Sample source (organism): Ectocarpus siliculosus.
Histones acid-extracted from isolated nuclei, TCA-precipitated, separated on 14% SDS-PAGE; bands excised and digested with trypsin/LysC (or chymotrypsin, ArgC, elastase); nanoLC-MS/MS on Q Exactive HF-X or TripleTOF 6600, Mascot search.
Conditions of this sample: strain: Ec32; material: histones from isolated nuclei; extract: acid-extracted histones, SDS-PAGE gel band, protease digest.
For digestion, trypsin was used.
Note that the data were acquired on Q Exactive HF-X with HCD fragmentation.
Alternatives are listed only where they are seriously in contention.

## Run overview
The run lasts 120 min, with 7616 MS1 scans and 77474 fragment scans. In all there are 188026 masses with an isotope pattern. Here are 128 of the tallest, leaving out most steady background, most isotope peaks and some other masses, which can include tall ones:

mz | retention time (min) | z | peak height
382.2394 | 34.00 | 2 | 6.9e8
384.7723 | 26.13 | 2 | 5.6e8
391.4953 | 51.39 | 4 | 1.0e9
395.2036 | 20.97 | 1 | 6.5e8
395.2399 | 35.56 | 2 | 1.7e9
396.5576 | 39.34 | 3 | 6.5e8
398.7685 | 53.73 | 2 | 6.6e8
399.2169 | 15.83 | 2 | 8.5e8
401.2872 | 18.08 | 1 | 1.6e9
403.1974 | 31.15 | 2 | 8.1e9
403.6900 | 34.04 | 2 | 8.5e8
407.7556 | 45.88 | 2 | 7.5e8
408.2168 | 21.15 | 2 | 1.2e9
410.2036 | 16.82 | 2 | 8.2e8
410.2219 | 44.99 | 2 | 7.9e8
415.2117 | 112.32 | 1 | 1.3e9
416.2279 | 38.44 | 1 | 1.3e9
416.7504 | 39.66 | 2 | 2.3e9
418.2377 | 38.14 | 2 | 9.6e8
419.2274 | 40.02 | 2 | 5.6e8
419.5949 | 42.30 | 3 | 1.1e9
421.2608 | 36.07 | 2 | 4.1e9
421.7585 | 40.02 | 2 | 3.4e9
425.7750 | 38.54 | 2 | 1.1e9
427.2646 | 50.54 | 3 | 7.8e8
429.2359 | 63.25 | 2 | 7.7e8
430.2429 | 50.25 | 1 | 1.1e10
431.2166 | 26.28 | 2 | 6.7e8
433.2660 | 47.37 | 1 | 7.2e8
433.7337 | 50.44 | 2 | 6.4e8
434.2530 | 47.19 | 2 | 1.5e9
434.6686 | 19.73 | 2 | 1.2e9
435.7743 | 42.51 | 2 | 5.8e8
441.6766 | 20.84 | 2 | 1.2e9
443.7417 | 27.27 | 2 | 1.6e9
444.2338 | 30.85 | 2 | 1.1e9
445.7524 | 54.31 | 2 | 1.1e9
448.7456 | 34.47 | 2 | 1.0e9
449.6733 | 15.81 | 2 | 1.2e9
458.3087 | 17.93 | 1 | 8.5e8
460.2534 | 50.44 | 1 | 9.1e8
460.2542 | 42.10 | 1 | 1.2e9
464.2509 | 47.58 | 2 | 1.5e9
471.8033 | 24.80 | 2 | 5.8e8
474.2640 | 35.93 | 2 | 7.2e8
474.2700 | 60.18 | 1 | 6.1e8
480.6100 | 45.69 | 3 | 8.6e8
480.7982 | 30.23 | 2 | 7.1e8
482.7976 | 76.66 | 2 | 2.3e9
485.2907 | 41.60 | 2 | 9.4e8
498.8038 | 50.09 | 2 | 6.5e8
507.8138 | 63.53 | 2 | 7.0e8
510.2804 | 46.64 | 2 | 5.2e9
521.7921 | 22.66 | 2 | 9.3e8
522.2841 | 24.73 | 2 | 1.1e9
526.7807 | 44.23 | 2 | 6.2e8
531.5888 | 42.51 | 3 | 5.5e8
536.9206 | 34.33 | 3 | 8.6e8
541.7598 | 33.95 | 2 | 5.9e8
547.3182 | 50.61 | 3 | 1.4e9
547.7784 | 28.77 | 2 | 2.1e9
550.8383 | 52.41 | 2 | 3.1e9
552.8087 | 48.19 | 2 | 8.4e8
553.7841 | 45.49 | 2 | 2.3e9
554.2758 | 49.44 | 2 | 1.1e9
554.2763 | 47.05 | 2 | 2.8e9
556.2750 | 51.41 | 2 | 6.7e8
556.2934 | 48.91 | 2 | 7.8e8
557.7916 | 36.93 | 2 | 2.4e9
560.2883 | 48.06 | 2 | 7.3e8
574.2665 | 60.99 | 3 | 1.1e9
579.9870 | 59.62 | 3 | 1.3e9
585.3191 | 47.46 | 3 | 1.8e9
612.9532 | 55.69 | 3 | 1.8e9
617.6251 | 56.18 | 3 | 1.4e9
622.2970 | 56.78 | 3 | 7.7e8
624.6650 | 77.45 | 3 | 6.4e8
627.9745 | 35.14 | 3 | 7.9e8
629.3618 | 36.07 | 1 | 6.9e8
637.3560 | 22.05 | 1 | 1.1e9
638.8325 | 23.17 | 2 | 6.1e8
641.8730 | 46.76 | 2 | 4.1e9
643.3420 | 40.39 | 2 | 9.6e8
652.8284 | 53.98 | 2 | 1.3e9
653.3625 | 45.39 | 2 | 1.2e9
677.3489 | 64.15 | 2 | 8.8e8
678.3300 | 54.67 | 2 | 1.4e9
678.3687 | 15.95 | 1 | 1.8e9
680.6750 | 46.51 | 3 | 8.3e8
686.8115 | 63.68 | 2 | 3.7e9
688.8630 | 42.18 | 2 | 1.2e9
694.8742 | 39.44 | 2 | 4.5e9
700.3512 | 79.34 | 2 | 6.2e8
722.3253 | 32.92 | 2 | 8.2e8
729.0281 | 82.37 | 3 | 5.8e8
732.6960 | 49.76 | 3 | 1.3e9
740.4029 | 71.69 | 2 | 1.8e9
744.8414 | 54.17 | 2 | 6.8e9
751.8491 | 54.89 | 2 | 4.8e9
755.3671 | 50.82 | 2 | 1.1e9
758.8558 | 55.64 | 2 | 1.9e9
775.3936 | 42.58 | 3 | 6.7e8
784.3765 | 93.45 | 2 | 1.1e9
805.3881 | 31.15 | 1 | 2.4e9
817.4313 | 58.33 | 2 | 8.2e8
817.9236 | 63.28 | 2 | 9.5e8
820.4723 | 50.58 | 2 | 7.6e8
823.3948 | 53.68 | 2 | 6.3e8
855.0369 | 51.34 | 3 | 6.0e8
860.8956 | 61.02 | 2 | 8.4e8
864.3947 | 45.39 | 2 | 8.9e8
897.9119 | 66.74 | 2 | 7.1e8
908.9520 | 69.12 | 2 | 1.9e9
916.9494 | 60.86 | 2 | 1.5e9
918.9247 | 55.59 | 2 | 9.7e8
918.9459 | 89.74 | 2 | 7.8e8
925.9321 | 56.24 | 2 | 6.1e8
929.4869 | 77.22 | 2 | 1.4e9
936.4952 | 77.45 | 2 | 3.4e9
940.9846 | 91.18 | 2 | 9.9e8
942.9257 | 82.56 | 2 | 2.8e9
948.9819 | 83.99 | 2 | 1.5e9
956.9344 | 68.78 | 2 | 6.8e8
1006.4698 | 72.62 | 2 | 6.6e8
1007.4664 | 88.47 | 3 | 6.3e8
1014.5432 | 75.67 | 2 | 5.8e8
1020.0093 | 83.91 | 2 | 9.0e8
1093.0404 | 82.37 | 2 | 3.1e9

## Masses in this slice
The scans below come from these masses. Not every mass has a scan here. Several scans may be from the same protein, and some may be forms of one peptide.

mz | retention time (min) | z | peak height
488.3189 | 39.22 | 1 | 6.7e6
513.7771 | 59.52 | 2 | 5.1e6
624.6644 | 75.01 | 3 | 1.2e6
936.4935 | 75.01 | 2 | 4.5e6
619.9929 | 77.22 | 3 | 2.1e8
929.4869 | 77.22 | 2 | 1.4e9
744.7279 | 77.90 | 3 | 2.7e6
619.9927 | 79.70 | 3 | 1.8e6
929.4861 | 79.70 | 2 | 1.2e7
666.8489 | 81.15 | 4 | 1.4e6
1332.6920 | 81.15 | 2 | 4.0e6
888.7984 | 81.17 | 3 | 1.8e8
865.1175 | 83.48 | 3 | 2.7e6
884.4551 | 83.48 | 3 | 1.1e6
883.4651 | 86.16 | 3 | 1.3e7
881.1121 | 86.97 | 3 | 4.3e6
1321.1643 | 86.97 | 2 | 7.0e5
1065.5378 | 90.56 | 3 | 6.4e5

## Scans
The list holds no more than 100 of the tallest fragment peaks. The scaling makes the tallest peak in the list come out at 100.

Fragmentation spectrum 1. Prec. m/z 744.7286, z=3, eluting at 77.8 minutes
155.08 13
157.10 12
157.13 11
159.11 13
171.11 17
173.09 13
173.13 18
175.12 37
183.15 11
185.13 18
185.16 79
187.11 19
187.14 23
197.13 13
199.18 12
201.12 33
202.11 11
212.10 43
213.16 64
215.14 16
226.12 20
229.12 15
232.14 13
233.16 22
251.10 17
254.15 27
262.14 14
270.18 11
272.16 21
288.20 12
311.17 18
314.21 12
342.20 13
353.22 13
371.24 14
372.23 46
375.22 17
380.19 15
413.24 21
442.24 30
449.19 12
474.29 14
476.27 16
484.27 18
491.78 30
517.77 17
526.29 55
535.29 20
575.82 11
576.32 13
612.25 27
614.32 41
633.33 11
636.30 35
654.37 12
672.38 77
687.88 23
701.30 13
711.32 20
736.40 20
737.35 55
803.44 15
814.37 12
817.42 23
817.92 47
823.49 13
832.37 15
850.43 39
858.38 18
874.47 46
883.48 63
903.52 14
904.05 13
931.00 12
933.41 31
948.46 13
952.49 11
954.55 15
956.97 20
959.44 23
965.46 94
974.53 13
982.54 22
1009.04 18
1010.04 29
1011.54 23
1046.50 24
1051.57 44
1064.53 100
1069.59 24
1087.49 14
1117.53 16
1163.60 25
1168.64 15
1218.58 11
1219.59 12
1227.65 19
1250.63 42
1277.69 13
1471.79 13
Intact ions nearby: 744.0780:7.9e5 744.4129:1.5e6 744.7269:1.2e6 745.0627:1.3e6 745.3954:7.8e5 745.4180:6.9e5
Call: AFRVPTPNVSVVDLTC[+57.0215]TLDK
Estimated confidence: 0.99
Could also be: -
Annotation: 262.14 -> y2, 311.17 -> internal-PNV, 375.22 -> b3, 442.24 -> b8(2+), 474.29 -> b4, 476.27 -> y4, 491.78 -> b9(2+), 526.29 -> b10-H2O(2+), 535.29 -> b10(2+), 575.82 -> b11-H2O(2+), 576.32 -> b11-NH3(2+), 636.30 -> y5, 654.37 -> b6-H2O, 672.38 -> b6, 737.35 -> y6, 850.43 -> y7, 883.48 -> b8, 954.55 -> a9, 965.46 -> y8, 982.54 -> b9, 1046.50 -> y9-H2O, 1051.57 -> b10-H2O, 1064.53 -> y9, 1069.59 -> b10, 1163.60 -> y10, 1168.64 -> b11, 1250.63 -> y11

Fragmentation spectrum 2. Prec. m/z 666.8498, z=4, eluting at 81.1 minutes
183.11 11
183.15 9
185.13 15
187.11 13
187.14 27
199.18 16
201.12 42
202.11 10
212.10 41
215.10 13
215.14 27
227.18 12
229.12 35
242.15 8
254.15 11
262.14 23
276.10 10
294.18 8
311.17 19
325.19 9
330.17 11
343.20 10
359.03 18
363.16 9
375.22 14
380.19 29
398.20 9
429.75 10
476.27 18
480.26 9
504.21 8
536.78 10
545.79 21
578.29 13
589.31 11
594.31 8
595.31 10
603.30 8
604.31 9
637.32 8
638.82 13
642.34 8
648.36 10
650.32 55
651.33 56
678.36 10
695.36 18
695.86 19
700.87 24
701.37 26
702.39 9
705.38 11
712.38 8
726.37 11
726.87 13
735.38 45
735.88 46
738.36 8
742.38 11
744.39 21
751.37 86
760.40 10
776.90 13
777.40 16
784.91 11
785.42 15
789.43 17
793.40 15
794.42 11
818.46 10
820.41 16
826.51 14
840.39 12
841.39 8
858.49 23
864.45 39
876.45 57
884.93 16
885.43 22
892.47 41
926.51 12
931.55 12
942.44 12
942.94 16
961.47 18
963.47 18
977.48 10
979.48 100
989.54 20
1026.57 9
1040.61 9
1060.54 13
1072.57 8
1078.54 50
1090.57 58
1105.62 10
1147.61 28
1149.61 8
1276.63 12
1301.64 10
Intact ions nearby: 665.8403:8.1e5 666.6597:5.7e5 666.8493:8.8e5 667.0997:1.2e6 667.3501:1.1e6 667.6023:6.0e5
Call: LTGM[+15.9949]AFRVPTPNVSVVDLTC[+71.0371]TLDK
Estimated confidence: 0.90
Could also be: -
Annotation: 187.11 -> internal-VS, 187.14 -> a2, 201.12 -> internal-DL-CO, 212.10 -> internal-PN, 215.10 -> internal-VD, 215.14 -> b2, 229.12 -> internal-DL, 254.15 -> b3-H2O, 262.14 -> y2, 276.10 -> internal-TC[+71.0371], 311.17 -> internal-PNV, 330.17 -> internal-DLT, 375.22 -> y3, 398.20 -> internal-PNVS, 476.27 -> y4, 536.78 -> b10-H2O(2+), 545.79 -> b10(2+), 589.31 -> y10(2+), 594.31 -> b11(2+), 642.34 -> b12-H2O(2+), 650.32 -> y5, 651.33 -> b12(2+), 700.87 -> b13(2+), 701.37 -> b13(2+) M+1, 735.38 -> b14-H2O(2+), 735.88 -> b14-H2O(2+) M+1, 744.39 -> b14(2+), 751.37 -> y6, 784.91 -> b15-H2O(2+), 785.42 -> b15-H2O(2+) M+1, 793.40 -> b7, 864.45 -> y7, 892.47 -> b8, 961.47 -> y8-H2O, 979.48 -> y8, 1026.57 -> b10-CH4SO, 1072.57 -> b10-H2O, 1078.54 -> y9, 1090.57 -> b10

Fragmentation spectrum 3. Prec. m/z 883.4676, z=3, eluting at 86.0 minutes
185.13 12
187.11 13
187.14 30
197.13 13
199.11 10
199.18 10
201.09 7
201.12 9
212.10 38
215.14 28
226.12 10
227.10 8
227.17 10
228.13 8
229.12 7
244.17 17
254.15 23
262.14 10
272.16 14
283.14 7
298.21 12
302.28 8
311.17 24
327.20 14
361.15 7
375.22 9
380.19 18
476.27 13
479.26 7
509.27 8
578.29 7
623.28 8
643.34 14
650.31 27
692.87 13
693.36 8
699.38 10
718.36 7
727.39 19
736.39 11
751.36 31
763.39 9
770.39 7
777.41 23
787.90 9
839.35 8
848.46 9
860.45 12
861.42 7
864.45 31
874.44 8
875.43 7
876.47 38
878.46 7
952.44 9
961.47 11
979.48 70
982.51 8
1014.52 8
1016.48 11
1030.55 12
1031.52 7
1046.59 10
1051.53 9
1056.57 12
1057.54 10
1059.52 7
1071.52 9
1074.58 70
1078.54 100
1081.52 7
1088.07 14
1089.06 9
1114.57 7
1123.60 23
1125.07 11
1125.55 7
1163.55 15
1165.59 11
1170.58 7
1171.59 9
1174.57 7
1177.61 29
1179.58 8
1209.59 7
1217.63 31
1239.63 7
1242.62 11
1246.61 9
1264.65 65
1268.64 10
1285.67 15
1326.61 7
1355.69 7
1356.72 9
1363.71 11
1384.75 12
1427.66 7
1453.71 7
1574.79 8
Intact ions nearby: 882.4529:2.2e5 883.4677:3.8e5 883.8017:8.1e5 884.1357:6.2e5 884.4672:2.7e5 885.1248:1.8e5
Against scan 2, the neutral mass is about 15.99 Da lighter. Shared peaks include scan 2's y2, y3, y4, y5, y6, y7, y8 and y9. Moved by the same mass, divided by the ion's charge: scan 2's b7 to 777.41, b8 to 876.47, b10 to 1074.58, b12(2+) to 643.34, b13(2+) to 692.87.
Call: LTGMAFRVPTPNVSVVDLTC[+71.0371]TLDK
Estimated confidence: 0.75
Could also be: another sequence or form, 0.25
Annotation: 187.11 -> internal-VS, 187.14 -> a2, 197.13 -> b2-H2O, 199.11 -> internal-PT, 201.12 -> internal-DL-CO, 212.10 -> internal-PN, 215.14 -> b2, 229.12 -> internal-DL, 244.17 -> a3, 254.15 -> b3-H2O, 262.14 -> y2, 272.16 -> b3, 311.17 -> internal-PNV, 361.15 -> internal-TGMA, 375.22 -> y3, 476.27 -> y4, 509.27 -> internal-PTPNV, 643.34 -> b12(2+), 650.31 -> y5, 692.87 -> b13(2+), 727.39 -> b14-H2O(2+), 736.39 -> b14(2+), 751.36 -> y6, 777.41 -> b7, 787.90 -> y14(2+), 864.45 -> y7, 876.47 -> b8, 961.47 -> y8-H2O, 979.48 -> y8, 1056.57 -> b10-H2O, 1057.54 -> b10-NH3, 1074.58 -> b10, 1078.54 -> y9, 1088.07 -> y19(2+), 1123.60 -> y20(2+), 1177.61 -> y10, 1217.63 -> y22(2+), 1242.62 -> b23-H2O(2+), 1264.65 -> y11, 1268.64 -> b12-NH3, 1285.67 -> b12, 1363.71 -> y12, 1384.75 -> b13

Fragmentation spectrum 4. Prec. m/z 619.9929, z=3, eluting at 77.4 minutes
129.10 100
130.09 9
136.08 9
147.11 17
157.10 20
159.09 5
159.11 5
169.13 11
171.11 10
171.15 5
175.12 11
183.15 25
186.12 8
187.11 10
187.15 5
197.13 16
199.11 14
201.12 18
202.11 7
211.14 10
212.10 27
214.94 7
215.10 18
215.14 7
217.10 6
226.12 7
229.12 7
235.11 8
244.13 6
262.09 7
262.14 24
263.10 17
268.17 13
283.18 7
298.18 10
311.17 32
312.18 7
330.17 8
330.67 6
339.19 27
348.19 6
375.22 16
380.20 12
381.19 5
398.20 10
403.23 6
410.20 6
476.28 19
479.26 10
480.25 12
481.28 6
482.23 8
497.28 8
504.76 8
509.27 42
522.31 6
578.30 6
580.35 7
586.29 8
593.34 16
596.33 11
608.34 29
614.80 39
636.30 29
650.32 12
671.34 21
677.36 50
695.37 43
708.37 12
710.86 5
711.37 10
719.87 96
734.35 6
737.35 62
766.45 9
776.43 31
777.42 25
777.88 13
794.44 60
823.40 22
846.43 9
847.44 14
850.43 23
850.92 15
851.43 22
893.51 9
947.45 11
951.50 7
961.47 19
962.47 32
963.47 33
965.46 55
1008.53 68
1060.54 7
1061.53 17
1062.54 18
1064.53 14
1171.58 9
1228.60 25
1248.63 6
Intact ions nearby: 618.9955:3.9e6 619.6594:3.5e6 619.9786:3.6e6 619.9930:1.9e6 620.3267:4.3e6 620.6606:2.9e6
Relative to scan 1, this peptide measures about 374.21 Da lighter. The peaks in common include that scan's y2, y4, y5, y6, y7, y8 and y9. Shifted by that mass: scan 1's b6 to 298.18 (b3 here), b8 to 509.27 (b5 here), b9 to 608.34 (b6 here), b10 to 695.37 (b7 here), b11 to 794.44 (b8 here).
Call: VPTPNVSVVDLTC[+57.0215]TLDK
Estimated confidence: 0.95
Could also be: -
Annotation: 129.10 -> y1-H2O, 130.09 -> y1-NH3, 147.11 -> y1, 169.13 -> a2, 197.13 -> b2, 244.13 -> y2-H2O, 262.14 -> y2, 298.18 -> b3, 311.17 -> internal-PNV, 330.17 -> internal-DLT, 375.22 -> y3, 398.20 -> internal-PNVS, 410.20 -> internal-PTPN, 476.28 -> y4, 481.28 -> a5, 497.28 -> internal-PNVSV, 509.27 -> b5, 580.35 -> a6, 608.34 -> b6, 636.30 -> y5, 677.36 -> b7-H2O, 695.37 -> b7, 737.35 -> y6, 766.45 -> a8, 776.43 -> b8-H2O, 777.42 -> b8-NH3, 794.44 -> b8, 850.43 -> y7, 893.51 -> b9, 947.45 -> y8-H2O, 965.46 -> y8, 1064.53 -> y9

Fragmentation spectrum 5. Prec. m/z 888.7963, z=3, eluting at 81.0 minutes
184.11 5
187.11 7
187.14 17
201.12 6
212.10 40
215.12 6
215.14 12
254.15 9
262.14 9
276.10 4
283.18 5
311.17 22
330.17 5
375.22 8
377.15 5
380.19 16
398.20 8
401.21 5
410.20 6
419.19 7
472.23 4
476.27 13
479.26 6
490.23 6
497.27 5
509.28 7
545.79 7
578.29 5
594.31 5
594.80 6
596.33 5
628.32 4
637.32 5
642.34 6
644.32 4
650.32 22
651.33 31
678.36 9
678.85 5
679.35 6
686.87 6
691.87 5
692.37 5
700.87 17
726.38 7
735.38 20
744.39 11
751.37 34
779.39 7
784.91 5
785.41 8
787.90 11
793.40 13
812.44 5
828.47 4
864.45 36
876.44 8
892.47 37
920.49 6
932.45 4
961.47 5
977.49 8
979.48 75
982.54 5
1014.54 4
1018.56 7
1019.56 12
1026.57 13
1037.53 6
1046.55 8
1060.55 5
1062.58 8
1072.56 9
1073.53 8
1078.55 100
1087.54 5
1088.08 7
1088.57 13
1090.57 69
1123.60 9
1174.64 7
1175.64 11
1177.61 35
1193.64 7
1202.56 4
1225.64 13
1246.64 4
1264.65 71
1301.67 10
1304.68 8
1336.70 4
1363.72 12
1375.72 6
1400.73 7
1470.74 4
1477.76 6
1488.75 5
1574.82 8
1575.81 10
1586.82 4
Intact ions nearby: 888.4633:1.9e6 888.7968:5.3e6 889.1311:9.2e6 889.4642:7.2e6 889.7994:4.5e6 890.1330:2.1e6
Same neutral mass as scan 2, at another charge and at about the same time. The peaks in common include that scan's y2, y3, y4, y5, y6, y7, y8 and y9.
Call: LTGM[+15.9949]AFRVPTPNVSVVDLTC[+71.0371]TLDK
Estimated confidence: 0.90
Could also be: -
Annotation: 184.11 -> internal-PN-CO, 187.11 -> internal-VS, 187.14 -> a2, 212.10 -> internal-PN, 215.14 -> b2, 254.15 -> b3-H2O, 262.14 -> y2, 276.10 -> internal-TC[+71.0371], 311.17 -> internal-PNV, 330.17 -> internal-DLT, 375.22 -> y3, 377.15 -> internal-TC[+71.0371]T, 398.20 -> internal-PNVS, 401.21 -> internal-SVVD, 419.19 -> b4, 476.27 -> y4, 490.23 -> b5, 497.27 -> internal-PNVSV, 509.28 -> internal-PTPNV, 545.79 -> b10(2+), 594.31 -> b11(2+), 642.34 -> b12-H2O(2+), 650.32 -> y5, 651.33 -> b12(2+), 691.87 -> b13-H2O(2+), 692.37 -> b13-H2O(2+) M+1, 700.87 -> b13(2+), 735.38 -> b14-H2O(2+), 744.39 -> b14(2+), 751.37 -> y6, 779.39 -> y14-NH3(2+), 784.91 -> b15-H2O(2+), 785.41 -> b15-NH3(2+), 787.90 -> y14(2+), 793.40 -> b7, 828.47 -> b8-CH4SO, 864.45 -> y7, 892.47 -> b8, 961.47 -> y8-H2O, 979.48 -> y8, 1014.54 -> y18(2+), 1026.57 -> b10-CH4SO, 1062.58 -> a10, 1072.56 -> b10-H2O, 1078.55 -> y9, 1088.08 -> y19(2+), 1090.57 -> b10, 1123.60 -> y20(2+), 1177.61 -> y10, 1225.64 -> y22(2+), 1246.64 -> y11-H2O, 1264.65 -> y11, 1301.67 -> b12, 1363.72 -> y12, 1400.73 -> b13, 1470.74 -> b14-NH3, 1477.76 -> y13, 1574.82 -> y14, 1586.82 -> b15

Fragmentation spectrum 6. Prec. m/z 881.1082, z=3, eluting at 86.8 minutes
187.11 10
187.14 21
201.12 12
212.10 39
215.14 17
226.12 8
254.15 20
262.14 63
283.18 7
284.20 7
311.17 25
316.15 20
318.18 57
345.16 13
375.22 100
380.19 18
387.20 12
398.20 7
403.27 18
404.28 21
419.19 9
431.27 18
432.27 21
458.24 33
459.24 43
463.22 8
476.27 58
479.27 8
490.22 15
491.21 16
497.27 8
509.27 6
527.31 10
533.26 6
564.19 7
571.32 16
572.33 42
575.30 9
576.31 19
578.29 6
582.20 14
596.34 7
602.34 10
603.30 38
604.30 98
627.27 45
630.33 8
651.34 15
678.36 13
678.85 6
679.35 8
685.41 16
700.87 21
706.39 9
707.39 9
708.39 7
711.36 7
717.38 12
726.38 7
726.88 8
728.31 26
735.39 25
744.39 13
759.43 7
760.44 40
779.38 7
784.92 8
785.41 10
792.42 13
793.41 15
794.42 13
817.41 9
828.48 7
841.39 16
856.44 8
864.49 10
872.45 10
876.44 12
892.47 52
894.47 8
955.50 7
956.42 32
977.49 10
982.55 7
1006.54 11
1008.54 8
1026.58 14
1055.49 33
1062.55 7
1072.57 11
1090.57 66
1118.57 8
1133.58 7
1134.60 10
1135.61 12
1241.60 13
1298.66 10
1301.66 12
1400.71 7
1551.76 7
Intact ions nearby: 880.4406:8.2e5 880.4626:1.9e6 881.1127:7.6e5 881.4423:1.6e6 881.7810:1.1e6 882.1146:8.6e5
Compared with scan 5, this peptide measures about 23.06 Da lighter. The peaks in common include that scan's b10, b12, b12(2+), b13(2+), b14(2+), y2, y3 and y4. Moved by the same mass: that scan's y5 to 627.27, y6 to 728.31, y7 to 841.39, y8 to 956.42, y9 to 1055.49.
Call: LTGM[+15.9949]AFRVPTPNVSVVDLTC[+47.9847]TLDK
Estimated confidence: 0.90
Could also be: -
Annotation: 187.11 -> internal-VS, 187.14 -> a2, 212.10 -> internal-PN, 215.14 -> b2, 254.15 -> b3-H2O, 262.14 -> y2, 311.17 -> internal-PNV, 375.22 -> y3, 398.20 -> internal-PNVS, 419.19 -> b4, 459.24 -> y4-NH3, 476.27 -> y4, 497.27 -> internal-PNVSV, 509.27 -> internal-PTPNV, 596.34 -> internal-PNVSVV, 627.27 -> y5, 651.34 -> b12(2+), 700.87 -> b13(2+), 728.31 -> y6, 735.39 -> b14-H2O(2+), 744.39 -> b14(2+), 784.92 -> b15-H2O(2+), 785.41 -> b15-NH3(2+), 793.41 -> b7, 828.48 -> b8-CH4SO, 841.39 -> y7, 892.47 -> b8, 956.42 -> y8, 1026.58 -> b10-CH4SO, 1055.49 -> y9, 1072.57 -> b10-H2O, 1090.57 -> b10, 1241.60 -> y11, 1301.66 -> b12, 1551.76 -> y14

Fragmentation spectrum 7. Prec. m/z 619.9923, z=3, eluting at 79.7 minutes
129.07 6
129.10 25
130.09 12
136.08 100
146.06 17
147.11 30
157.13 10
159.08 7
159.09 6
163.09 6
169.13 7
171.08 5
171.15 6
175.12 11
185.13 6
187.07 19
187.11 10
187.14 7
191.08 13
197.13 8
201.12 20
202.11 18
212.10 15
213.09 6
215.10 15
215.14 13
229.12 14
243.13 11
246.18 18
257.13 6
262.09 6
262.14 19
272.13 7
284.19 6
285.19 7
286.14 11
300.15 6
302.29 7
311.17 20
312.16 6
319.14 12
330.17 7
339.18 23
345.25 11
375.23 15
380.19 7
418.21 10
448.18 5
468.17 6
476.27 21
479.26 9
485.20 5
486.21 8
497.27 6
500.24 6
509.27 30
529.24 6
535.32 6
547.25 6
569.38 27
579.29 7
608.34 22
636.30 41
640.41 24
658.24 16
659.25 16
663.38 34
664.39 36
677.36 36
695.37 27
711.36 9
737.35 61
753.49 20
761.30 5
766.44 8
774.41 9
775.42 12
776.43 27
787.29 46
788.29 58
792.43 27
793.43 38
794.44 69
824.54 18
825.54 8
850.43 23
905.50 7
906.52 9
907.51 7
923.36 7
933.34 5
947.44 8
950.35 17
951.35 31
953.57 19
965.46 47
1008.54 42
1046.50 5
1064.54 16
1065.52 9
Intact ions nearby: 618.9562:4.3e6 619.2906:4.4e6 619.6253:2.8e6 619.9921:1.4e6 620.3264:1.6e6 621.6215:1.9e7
The same precursor as scan 4, but 2 min later. Recurring here: scan 4's y2, y3, y4, y5, y6, y7, y8 and y9.
Call: VPTPNVSVVDLTC[+57.0215]TLDK
Estimated confidence: 0.99
Could also be: -
Annotation: 129.10 -> y1-H2O, 130.09 -> y1-NH3, 147.11 -> y1, 169.13 -> a2, 197.13 -> b2, 262.14 -> y2, 311.17 -> internal-PNV, 312.16 -> internal-DLT-H2O, 330.17 -> internal-DLT, 375.23 -> y3, 476.27 -> y4, 497.27 -> internal-PNVSV, 509.27 -> b5, 608.34 -> b6, 636.30 -> y5, 677.36 -> b7-H2O, 695.37 -> b7, 737.35 -> y6, 766.44 -> a8, 776.43 -> b8-H2O, 794.44 -> b8, 850.43 -> y7, 947.44 -> y8-H2O, 965.46 -> y8, 1008.54 -> b10, 1064.54 -> y9

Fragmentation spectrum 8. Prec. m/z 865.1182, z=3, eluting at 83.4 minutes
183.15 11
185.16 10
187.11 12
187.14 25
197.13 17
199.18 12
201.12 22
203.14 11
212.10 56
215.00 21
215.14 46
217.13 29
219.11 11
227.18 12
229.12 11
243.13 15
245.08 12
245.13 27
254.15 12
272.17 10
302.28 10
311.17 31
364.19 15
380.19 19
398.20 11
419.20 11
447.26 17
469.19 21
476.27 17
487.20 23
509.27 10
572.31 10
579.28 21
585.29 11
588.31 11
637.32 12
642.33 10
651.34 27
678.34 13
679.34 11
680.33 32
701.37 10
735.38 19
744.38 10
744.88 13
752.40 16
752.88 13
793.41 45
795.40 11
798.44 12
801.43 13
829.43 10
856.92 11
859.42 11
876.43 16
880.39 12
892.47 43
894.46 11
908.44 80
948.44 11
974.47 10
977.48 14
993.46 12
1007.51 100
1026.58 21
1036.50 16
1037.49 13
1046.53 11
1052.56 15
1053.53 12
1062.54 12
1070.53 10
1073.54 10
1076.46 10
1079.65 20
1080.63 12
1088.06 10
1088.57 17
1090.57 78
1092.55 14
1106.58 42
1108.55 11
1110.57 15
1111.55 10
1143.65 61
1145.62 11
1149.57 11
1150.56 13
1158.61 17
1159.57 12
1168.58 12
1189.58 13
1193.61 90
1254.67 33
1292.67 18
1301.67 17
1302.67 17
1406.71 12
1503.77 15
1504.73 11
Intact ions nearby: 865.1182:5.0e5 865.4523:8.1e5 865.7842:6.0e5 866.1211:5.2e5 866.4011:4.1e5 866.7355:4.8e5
Relative to scan 6, the neutral mass is about 47.97 Da lighter. The peaks in common include that scan's b4, b7, b8, b10, b12, b12(2+), b14(2+) and y4. Shifted by that mass: scan 6's y5 to 579.28, y6 to 680.33, y8 to 908.44, y9 to 1007.51, y11 to 1193.61.
Call: LTGM[+15.9949]AFRVPTPNVSVVDLTCTLDK
Estimated confidence: 0.99
Could also be: -
Annotation: 187.11 -> internal-VS, 187.14 -> a2, 197.13 -> b2-H2O, 201.12 -> internal-DL-CO, 212.10 -> internal-PN, 215.14 -> b2, 219.11 -> internal-AF, 229.12 -> internal-DL, 254.15 -> b3-H2O, 311.17 -> internal-PNV, 398.20 -> internal-PNVS, 419.20 -> b4, 476.27 -> y4, 509.27 -> internal-PTPNV, 579.28 -> y5, 588.31 -> y11-H2O(2+), 642.33 -> b12-H2O(2+), 651.34 -> b12(2+), 680.33 -> y6, 735.38 -> b14-H2O(2+), 744.38 -> b14(2+), 744.88 -> b14(2+) M+1, 752.40 -> y14(2+), 793.41 -> b7, 892.47 -> b8, 908.44 -> y8, 1007.51 -> y9, 1026.58 -> b10-CH4SO, 1052.56 -> y19(2+), 1073.54 -> b10-NH3, 1088.06 -> y20(2+), 1088.57 -> y10-H2O, 1090.57 -> b10, 1106.58 -> y10, 1193.61 -> y11, 1292.67 -> y12, 1301.67 -> b12, 1302.67 -> b12 M+1, 1406.71 -> y13, 1503.77 -> y14

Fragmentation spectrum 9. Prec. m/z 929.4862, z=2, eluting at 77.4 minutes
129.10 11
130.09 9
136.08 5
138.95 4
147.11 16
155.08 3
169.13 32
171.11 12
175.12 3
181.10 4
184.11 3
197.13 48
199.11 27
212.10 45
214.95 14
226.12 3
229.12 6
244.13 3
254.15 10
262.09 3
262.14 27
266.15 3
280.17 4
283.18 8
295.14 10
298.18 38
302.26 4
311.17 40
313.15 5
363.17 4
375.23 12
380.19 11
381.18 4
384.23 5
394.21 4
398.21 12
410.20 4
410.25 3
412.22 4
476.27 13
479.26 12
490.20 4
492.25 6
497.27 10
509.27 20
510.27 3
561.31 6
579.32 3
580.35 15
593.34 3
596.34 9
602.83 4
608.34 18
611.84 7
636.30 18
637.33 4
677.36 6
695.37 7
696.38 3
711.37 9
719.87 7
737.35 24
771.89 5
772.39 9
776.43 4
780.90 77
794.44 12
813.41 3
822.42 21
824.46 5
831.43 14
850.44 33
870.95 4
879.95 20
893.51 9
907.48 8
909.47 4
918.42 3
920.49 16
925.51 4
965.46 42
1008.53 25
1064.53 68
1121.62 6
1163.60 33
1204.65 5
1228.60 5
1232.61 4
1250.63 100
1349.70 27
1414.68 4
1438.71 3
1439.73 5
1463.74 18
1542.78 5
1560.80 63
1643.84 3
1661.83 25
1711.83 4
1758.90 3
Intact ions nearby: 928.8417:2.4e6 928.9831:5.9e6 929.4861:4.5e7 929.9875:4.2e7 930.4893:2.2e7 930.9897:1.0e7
Same neutral mass as scan 4, at another charge and at about the same time. The peaks in common include scan 4's y2, y3, y4, y5, y6, y7, y8 and y9.
Call: VPTPNVSVVDLTC[+57.0215]TLDK
Estimated confidence: 0.99
Could also be: -
Annotation: 129.10 -> y1-H2O, 130.09 -> y1-NH3, 147.11 -> y1, 169.13 -> a2, 171.11 -> internal-PT-CO, 181.10 -> internal-PT-H2O, 184.11 -> internal-PN-CO, 197.13 -> b2, 199.11 -> internal-PT, 212.10 -> internal-PN, 229.12 -> internal-DL, 244.13 -> y2-H2O, 262.09 -> internal-TC[+57.0215], 262.14 -> y2, 280.17 -> b3-H2O, 295.14 -> internal-TPN-H2O, 298.18 -> b3, 311.17 -> internal-PNV, 313.15 -> internal-TPN, 375.23 -> y3, 398.21 -> internal-PNVS, 412.22 -> internal-TPNV, 476.27 -> y4, 492.25 -> b5-NH3, 497.27 -> internal-PNVSV, 509.27 -> b5, 580.35 -> a6, 596.34 -> internal-PNVSVV, 608.34 -> b6, 636.30 -> y5, 677.36 -> b7-H2O, 695.37 -> b7, 737.35 -> y6, 771.89 -> y14-H2O(2+), 772.39 -> y14-NH3(2+), 776.43 -> b8-H2O, 780.90 -> y14(2+), 794.44 -> b8, 822.42 -> y15-H2O(2+), 831.43 -> y15(2+), 850.44 -> y7, 870.95 -> y16-H2O(2+), 879.95 -> y16(2+), 893.51 -> b9, 920.49 -> p-H2O(2+), 965.46 -> y8, 1008.53 -> b10, 1064.53 -> y9, 1121.62 -> b11, 1163.60 -> y10, 1204.65 -> b12-H2O, 1232.61 -> y11-H2O, 1250.63 -> y11, 1349.70 -> y12, 1463.74 -> y13, 1542.78 -> y14-H2O, 1560.80 -> y14, 1643.84 -> y15-H2O, 1661.83 -> y15, 1758.90 -> y16

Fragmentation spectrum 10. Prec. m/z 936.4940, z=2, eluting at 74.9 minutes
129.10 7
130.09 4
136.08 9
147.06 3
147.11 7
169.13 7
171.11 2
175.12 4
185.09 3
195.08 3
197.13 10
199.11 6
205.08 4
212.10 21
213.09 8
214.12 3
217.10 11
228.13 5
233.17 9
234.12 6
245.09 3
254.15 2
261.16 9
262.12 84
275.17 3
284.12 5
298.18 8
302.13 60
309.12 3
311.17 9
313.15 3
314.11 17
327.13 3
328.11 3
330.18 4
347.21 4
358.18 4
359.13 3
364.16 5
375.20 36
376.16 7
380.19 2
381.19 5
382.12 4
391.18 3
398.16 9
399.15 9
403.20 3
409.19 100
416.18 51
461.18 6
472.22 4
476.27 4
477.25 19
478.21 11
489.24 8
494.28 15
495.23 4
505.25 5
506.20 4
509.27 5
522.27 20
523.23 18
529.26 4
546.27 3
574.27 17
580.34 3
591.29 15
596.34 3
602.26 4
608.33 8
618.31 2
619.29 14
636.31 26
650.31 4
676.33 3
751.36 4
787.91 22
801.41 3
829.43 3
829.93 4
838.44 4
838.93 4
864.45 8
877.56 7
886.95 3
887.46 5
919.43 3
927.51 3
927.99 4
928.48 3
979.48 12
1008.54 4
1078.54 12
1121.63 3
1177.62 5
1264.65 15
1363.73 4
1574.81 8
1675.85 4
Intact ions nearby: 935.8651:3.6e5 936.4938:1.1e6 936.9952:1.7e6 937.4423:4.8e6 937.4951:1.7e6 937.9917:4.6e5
Relative to scan 9, this peptide measures about 14.02 Da heavier. Recurring here: that scan's b2, b3, b5, b10, b11, y1 and y4. Shifted by that mass: that scan's y5 to 650.31, y6 to 751.36, y7 to 864.45, y8 to 979.48, y9 to 1078.54.
Call: VPTPNVSVVDLTC[+71.0371]TLDK
Estimated confidence: 0.90
Could also be: -
Annotation: 129.10 -> y1-H2O, 130.09 -> y1-NH3, 147.11 -> y1, 169.13 -> a2, 197.13 -> b2, 298.18 -> b3, 476.27 -> y4, 509.27 -> b5, 650.31 -> y5, 751.36 -> y6, 787.91 -> y14(2+), 829.43 -> y15-H2O(2+), 829.93 -> y15-NH3(2+), 838.44 -> y15(2+), 864.45 -> y7, 886.95 -> y16(2+), 887.46 -> y16(2+) M+1, 927.99 -> p-NH3(2+), 979.48 -> y8, 1008.54 -> b10, 1078.54 -> y9, 1121.63 -> b11, 1177.62 -> y10, 1264.65 -> y11, 1363.73 -> y12, 1574.81 -> y14, 1675.85 -> y15

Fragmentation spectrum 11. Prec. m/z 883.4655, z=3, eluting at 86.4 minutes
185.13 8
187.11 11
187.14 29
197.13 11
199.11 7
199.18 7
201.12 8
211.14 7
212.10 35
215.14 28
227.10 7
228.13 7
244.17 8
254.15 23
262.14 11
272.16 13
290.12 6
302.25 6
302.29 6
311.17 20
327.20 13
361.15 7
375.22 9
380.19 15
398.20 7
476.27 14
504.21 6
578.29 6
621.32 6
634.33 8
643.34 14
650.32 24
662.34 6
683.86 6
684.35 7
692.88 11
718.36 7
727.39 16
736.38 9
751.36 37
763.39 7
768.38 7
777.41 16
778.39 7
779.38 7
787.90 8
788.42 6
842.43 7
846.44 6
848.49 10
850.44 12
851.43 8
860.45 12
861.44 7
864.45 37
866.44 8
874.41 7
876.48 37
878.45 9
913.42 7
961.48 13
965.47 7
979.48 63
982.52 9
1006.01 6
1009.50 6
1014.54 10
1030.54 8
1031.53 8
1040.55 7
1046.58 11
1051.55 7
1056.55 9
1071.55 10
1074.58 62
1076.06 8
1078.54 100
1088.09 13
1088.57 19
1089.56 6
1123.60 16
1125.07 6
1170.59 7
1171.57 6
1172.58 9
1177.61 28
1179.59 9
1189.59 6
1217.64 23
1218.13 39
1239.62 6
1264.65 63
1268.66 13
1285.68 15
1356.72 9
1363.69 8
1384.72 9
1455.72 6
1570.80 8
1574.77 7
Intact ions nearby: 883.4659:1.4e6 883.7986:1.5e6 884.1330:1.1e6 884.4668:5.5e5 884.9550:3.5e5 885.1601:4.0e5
Relative to scan 5, the neutral mass is about 15.99 Da lighter. Recurring here: that scan's y8, y9, y10, y11, y14(2+), y18(2+), y19(2+) and y20(2+). Shifted by that mass, divided by the ion's charge: scan 5's b7 to 777.41, b8 to 876.48, b10 to 1074.58, b12 to 1285.68, b12(2+) to 643.34.
Call: LTGMAFRVPTPNVSVVDLTC[+71.0371]TLDK
Estimated confidence: 0.75
Could also be: another sequence or form, 0.25
Annotation: 187.11 -> internal-VS, 187.14 -> a2, 197.13 -> b2-H2O, 199.11 -> internal-PT, 212.10 -> internal-PN, 215.14 -> b2, 244.17 -> a3, 254.15 -> b3-H2O, 262.14 -> y2, 272.16 -> b3, 290.12 -> internal-TGM, 311.17 -> internal-PNV, 361.15 -> internal-TGMA, 375.22 -> y3, 398.20 -> internal-PNVS, 476.27 -> y4, 504.21 -> internal-DLTC[+71.0371], 621.32 -> b6, 634.33 -> b12-H2O(2+), 643.34 -> b12(2+), 650.32 -> y5, 683.86 -> b13-H2O(2+), 684.35 -> b13-NH3(2+), 692.88 -> b13(2+), 727.39 -> b14-H2O(2+), 736.38 -> b14(2+), 751.36 -> y6, 777.41 -> b7, 787.90 -> y14(2+), 846.44 -> y7-H2O, 848.49 -> a8, 864.45 -> y7, 876.48 -> b8, 878.45 -> y16-NH3(2+), 961.48 -> y8-H2O, 979.48 -> y8, 1014.54 -> y18(2+), 1046.58 -> a10, 1074.58 -> b10, 1078.54 -> y9, 1088.09 -> y19(2+), 1123.60 -> y20(2+), 1177.61 -> y10, 1217.64 -> y22(2+), 1218.13 -> y22(2+) M+1, 1264.65 -> y11, 1268.66 -> b12-NH3, 1285.68 -> b12

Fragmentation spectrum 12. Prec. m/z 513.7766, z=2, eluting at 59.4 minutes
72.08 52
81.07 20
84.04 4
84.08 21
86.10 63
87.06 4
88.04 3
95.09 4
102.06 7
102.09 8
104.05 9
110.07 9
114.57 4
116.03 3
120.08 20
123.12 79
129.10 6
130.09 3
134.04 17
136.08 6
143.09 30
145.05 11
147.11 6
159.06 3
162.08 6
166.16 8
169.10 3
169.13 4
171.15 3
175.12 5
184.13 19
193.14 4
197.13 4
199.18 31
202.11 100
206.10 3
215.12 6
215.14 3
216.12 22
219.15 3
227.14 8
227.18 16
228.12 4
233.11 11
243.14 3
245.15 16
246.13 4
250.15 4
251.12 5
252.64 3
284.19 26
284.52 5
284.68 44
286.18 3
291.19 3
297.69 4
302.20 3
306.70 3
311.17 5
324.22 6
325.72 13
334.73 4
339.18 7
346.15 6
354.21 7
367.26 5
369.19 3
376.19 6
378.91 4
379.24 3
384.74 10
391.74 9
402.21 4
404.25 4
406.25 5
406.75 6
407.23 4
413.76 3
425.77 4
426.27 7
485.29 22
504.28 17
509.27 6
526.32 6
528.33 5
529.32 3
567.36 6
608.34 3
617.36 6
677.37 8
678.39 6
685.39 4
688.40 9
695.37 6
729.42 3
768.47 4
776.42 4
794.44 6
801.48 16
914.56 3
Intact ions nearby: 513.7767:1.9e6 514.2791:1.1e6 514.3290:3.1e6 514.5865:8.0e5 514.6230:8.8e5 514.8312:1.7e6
Compared with scan 7, this peptide measures about 831.42 Da lighter. The peaks in common include that scan's b2, b5, b6, b7 and b8. Shifted by that mass: that scan's y8 to 134.04 (y1 here), y9 to 233.11 (y2 here).
Call: VPTPNVSVVD
Estimated confidence: 0.70
Could also be: another sequence or form, 0.30
Annotation: 72.08 -> immonium V, 87.06 -> immonium N, 88.04 -> immonium D, 116.03 -> y1-H2O, 134.04 -> y1, 169.13 -> a2, 197.13 -> b2, 233.11 -> y2, 509.27 -> b5, 608.34 -> b6, 695.37 -> b7, 794.44 -> b8

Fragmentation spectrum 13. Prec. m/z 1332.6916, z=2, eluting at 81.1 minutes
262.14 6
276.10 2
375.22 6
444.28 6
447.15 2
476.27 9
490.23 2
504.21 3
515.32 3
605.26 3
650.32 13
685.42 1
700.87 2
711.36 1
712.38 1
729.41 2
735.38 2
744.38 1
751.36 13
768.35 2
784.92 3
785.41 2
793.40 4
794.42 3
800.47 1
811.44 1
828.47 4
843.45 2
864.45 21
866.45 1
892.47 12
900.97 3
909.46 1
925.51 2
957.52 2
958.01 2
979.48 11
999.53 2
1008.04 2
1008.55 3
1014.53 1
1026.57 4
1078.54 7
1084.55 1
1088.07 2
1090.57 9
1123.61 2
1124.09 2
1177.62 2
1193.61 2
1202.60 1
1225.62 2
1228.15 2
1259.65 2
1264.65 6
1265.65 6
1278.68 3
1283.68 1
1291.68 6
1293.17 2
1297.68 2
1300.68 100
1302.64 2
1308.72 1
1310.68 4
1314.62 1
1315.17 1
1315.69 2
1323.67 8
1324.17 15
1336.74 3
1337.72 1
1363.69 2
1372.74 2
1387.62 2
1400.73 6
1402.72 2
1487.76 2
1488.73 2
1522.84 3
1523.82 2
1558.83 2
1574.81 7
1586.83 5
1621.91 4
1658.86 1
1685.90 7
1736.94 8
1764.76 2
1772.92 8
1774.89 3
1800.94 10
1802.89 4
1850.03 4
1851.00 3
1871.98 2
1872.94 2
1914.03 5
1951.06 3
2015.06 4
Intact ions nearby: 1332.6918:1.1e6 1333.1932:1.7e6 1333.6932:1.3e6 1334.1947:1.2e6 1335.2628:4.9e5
Same neutral mass as scan 2, at another charge and at about the same time. Recurring here: that scan's y2, y3, y4, y5, y6, y7, y8 and y9.
Call: LTGM[+15.9949]AFRVPTPNVSVVDLTC[+71.0371]TLDK
Estimated confidence: 0.90
Could also be: -
Annotation: 262.14 -> y2, 276.10 -> internal-TC[+71.0371], 375.22 -> y3, 476.27 -> y4, 490.23 -> b5, 504.21 -> internal-DLTC[+71.0371], 650.32 -> y5, 700.87 -> b13(2+), 729.41 -> b7-CH4SO, 735.38 -> b14-H2O(2+), 744.38 -> b14(2+), 751.36 -> y6, 784.92 -> b15-H2O(2+), 785.41 -> b15-NH3(2+), 793.40 -> b7, 828.47 -> b8-CH4SO, 843.45 -> b16(2+), 864.45 -> y7, 892.47 -> b8, 900.97 -> b17(2+), 957.52 -> b18(2+), 979.48 -> y8, 999.53 -> b19-NH3(2+), 1008.04 -> b19(2+), 1008.55 -> b19(2+) M+1, 1014.53 -> y18(2+), 1026.57 -> b10-CH4SO, 1078.54 -> y9, 1088.07 -> y19(2+), 1090.57 -> b10, 1123.61 -> y20(2+), 1177.62 -> y10, 1193.61 -> b22-NH3(2+), 1225.62 -> y22(2+), 1259.65 -> b23(2+), 1264.65 -> y11, 1265.65 -> y11 M+1, 1323.67 -> p-H2O(2+), 1324.17 -> p-NH3(2+), 1336.74 -> b13-CH4SO, 1363.69 -> y12, 1372.74 -> a13, 1400.73 -> b13, 1487.76 -> b14, 1522.84 -> b15-CH4SO, 1574.81 -> y14, 1586.83 -> b15, 1621.91 -> b16-CH4SO, 1685.90 -> b16, 1736.94 -> b17-CH4SO, 1772.92 -> y16, 1800.94 -> b17, 1871.98 -> y17, 1914.03 -> b18, 1951.06 -> b19-CH4SO, 2015.06 -> b19

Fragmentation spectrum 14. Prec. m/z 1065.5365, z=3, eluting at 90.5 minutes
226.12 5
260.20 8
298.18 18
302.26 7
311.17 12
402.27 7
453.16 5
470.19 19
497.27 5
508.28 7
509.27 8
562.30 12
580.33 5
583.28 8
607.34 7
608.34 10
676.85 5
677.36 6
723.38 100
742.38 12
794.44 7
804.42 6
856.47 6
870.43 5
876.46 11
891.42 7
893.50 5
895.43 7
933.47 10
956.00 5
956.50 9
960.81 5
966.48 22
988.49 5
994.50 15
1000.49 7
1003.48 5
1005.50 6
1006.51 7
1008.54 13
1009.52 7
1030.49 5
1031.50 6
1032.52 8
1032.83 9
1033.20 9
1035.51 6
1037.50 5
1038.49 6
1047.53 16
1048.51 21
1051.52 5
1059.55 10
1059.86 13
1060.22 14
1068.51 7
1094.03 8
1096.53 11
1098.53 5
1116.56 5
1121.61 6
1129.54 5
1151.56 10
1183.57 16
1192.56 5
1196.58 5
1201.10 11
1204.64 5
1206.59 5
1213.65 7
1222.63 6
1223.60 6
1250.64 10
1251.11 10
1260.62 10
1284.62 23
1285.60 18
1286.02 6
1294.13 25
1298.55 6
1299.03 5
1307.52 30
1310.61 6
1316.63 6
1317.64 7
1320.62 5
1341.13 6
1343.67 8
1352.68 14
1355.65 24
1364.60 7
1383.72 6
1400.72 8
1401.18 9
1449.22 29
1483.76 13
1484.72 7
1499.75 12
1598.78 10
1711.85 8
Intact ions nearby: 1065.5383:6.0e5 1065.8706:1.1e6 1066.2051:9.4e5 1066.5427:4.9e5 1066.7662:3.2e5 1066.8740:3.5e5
Compared with scan 9, the neutral mass is about 1336.63 Da heavier. The peaks in common include scan 9's b3, b5, b6, b8, b9, b10 and b11. Moved by the same mass, divided by the ion's charge: that scan's y2 to 1598.78 (y14 here), y14(2+) to 1449.22 (y26(2+) here), y15(2+) to 1499.75 (y27(2+) here).
Call: VPTPNVSVVDLTC[+57.0215]TLDKATSYEEIC[+57.0215]AAIK
Estimated confidence: 0.99
Could also be: -
Annotation: 260.20 -> y2, 298.18 -> b3, 311.17 -> internal-PNV, 402.27 -> y4, 497.27 -> internal-PNVSV, 509.27 -> b5, 562.30 -> y5, 583.28 -> y10-H2O(2+), 608.34 -> b6, 677.36 -> b7-H2O, 742.38 -> y13(2+), 794.44 -> b8, 804.42 -> y7, 893.50 -> b9, 933.47 -> y8, 956.00 -> b18(2+), 956.50 -> b18(2+) M+1, 966.48 -> y26(3+), 1006.51 -> b19(2+), 1008.54 -> b10, 1032.52 -> y28(3+), 1037.50 -> y18(2+), 1059.55 -> p-H2O(3+), 1059.86 -> p-NH3(3+), 1094.03 -> y19(2+), 1096.53 -> y9, 1121.61 -> b11, 1151.56 -> y20(2+), 1183.57 -> y10, 1192.56 -> y21-NH3(2+), 1201.10 -> y21(2+), 1204.64 -> b12-H2O, 1250.64 -> y22(2+), 1260.62 -> b23(2+), 1284.62 -> y11, 1285.60 -> y23-NH3(2+), 1294.13 -> y23(2+), 1343.67 -> y24(2+), 1355.65 -> y12, 1449.22 -> y26(2+), 1483.76 -> b14, 1499.75 -> y27(2+), 1598.78 -> y14, 1711.85 -> b16

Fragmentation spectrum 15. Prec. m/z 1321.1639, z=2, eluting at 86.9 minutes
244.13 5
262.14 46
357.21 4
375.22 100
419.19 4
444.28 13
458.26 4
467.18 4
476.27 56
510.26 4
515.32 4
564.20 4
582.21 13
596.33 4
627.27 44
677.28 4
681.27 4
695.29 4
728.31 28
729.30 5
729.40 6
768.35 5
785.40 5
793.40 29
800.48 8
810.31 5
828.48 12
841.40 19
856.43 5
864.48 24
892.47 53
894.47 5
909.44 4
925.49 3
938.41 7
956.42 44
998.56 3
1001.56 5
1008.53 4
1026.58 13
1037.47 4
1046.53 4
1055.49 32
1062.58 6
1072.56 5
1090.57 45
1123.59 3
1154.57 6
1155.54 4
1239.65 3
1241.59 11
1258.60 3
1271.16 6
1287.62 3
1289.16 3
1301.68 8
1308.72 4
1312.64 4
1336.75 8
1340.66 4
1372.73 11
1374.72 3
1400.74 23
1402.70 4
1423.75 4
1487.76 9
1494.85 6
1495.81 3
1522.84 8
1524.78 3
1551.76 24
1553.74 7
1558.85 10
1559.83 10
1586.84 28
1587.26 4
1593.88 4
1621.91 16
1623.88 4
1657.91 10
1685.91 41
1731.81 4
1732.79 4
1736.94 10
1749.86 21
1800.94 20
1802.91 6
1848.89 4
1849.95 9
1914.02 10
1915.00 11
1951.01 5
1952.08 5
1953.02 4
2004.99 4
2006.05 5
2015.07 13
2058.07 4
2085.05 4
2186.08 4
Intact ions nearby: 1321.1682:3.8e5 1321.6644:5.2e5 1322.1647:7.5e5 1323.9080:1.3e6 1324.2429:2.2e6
Same neutral mass as scan 6, at another charge and at about the same time. Shared peaks include scan 6's y4, y5, y6, y7, y8, y9, y11 and y14.
Call: LTGM[+15.9949]AFRVPTPNVSVVDLTC[+47.9847]TLDK
Estimated confidence: 0.90
Could also be: -
Annotation: 244.13 -> y2-H2O, 262.14 -> y2, 357.21 -> y3-H2O, 375.22 -> y3, 419.19 -> b4, 458.26 -> y4-H2O, 467.18 -> internal-LTC[+47.9847]T, 476.27 -> y4, 627.27 -> y5, 728.31 -> y6, 729.40 -> b7-CH4SO, 785.40 -> b15-NH3(2+), 793.40 -> b7, 828.48 -> b8-CH4SO, 841.40 -> y7, 864.48 -> a8, 892.47 -> b8, 938.41 -> y8-H2O, 956.42 -> y8, 1026.58 -> b10-CH4SO, 1055.49 -> y9, 1062.58 -> a10, 1072.56 -> b10-H2O, 1090.57 -> b10, 1154.57 -> y10, 1241.59 -> y11, 1301.68 -> b12, 1312.64 -> p-NH3(2+), 1340.66 -> y12, 1400.74 -> b13, 1487.76 -> b14, 1522.84 -> b15-CH4SO, 1551.76 -> y14, 1558.85 -> a15, 1586.84 -> b15, 1621.91 -> b16-CH4SO, 1657.91 -> a16, 1685.91 -> b16, 1736.94 -> b17-CH4SO, 1749.86 -> y16, 1800.94 -> b17, 1914.02 -> b18, 2015.07 -> b19

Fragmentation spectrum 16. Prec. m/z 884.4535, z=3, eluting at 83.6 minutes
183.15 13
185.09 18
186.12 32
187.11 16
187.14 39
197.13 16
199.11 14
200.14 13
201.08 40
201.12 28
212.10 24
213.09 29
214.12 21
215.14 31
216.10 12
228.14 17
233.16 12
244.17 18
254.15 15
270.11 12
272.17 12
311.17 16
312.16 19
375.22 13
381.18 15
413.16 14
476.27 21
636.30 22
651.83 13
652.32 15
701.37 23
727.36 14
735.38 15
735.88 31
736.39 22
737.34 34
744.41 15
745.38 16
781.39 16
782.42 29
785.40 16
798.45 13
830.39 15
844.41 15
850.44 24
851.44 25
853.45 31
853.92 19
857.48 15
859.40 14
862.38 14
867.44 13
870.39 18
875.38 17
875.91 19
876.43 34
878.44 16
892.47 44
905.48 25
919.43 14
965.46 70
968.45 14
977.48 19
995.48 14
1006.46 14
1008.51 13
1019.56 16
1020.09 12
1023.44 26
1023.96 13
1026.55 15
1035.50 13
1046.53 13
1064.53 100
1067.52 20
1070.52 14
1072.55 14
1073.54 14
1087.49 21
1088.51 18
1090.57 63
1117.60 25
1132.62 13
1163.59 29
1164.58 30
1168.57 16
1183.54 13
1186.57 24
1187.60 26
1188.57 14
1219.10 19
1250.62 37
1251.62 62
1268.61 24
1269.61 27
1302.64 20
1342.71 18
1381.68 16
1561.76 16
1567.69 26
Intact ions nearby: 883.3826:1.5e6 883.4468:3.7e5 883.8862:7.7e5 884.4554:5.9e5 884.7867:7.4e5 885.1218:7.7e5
Against scan 8, the neutral mass is about 58.01 Da heavier. Recurring here: that scan's b2, b8, b10 and y4. Moved by the same mass, divided by the ion's charge: scan 8's y14 to 1561.76, y14(2+) to 781.39.
Call: LTGM[+15.9949]AFRVPTPN[+0.9840]VSVVDLTC[+57.0215]TLDK
Estimated confidence: 0.95
Could also be: -
Annotation: 187.14 -> a2, 197.13 -> b2-H2O, 215.14 -> b2, 244.17 -> a3, 254.15 -> b3-H2O, 312.16 -> internal-PN[+0.9840]V, 375.22 -> y3, 476.27 -> y4, 636.30 -> y5, 651.83 -> b12(2+), 701.37 -> b13(2+), 735.88 -> b14-H2O(2+), 737.34 -> y6, 781.39 -> y14(2+), 785.40 -> b15-H2O(2+), 850.44 -> y7, 851.44 -> y7 M+1, 878.44 -> p-H2O(3+), 892.47 -> b8, 965.46 -> y8, 1008.51 -> b19(2+), 1046.53 -> y9-H2O, 1064.53 -> y9, 1072.55 -> b10-H2O, 1073.54 -> b10-NH3, 1090.57 -> b10, 1163.59 -> y10, 1219.10 -> y22(2+), 1250.62 -> y11, 1269.61 -> y23(2+), 1302.64 -> b12, 1561.76 -> y14

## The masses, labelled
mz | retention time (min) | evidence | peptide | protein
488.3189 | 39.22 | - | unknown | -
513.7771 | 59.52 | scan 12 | VPTPNVSVVD (uncertain) | GAP, if the peptide is right
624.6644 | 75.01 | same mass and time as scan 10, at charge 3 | VPTPNVSVVDLTC[+71.0371]TLDK | GAP
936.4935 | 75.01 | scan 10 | VPTPNVSVVDLTC[+71.0371]TLDK | GAP
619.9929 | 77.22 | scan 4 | VPTPNVSVVDLTC[+57.0215]TLDK | GAP
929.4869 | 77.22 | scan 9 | VPTPNVSVVDLTC[+57.0215]TLDK | GAP
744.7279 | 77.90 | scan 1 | AFRVPTPNVSVVDLTC[+57.0215]TLDK | GAP
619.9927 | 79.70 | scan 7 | VPTPNVSVVDLTC[+57.0215]TLDK | GAP
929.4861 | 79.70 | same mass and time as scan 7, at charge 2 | VPTPNVSVVDLTC[+57.0215]TLDK | GAP
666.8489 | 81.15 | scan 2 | LTGM[+15.9949]AFRVPTPNVSVVDLTC[+71.0371]TLDK | GAP
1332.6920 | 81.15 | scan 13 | LTGM[+15.9949]AFRVPTPNVSVVDLTC[+71.0371]TLDK | GAP
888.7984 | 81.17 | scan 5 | LTGM[+15.9949]AFRVPTPNVSVVDLTC[+71.0371]TLDK | GAP
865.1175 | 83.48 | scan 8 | LTGM[+15.9949]AFRVPTPNVSVVDLTCTLDK | GAP
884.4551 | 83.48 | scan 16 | LTGM[+15.9949]AFRVPTPN[+0.9840]VSVVDLTC[+57.0215]TLDK | GAP
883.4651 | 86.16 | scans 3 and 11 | LTGMAFRVPTPNVSVVDLTC[+71.0371]TLDK (uncertain) | GAP, if the peptide is right
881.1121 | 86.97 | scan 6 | LTGM[+15.9949]AFRVPTPNVSVVDLTC[+47.9847]TLDK | GAP
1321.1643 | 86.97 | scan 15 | LTGM[+15.9949]AFRVPTPNVSVVDLTC[+47.9847]TLDK | GAP
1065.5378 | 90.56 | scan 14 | VPTPNVSVVDLTC[+57.0215]TLDKATSYEEIC[+57.0215]AAIK | GAP

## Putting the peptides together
- Scans 1, 2, 4, 5, 6, 7, 8, 9, 10, 13, 14, 15 and 16: 4 peptides of Glyceraldehyde-3-phosphate dehydrogenase (GAP, D7FSU9). These scans cover residues 270-305 of its 385 residues. Scans 3, 11 and 12 may belong here too.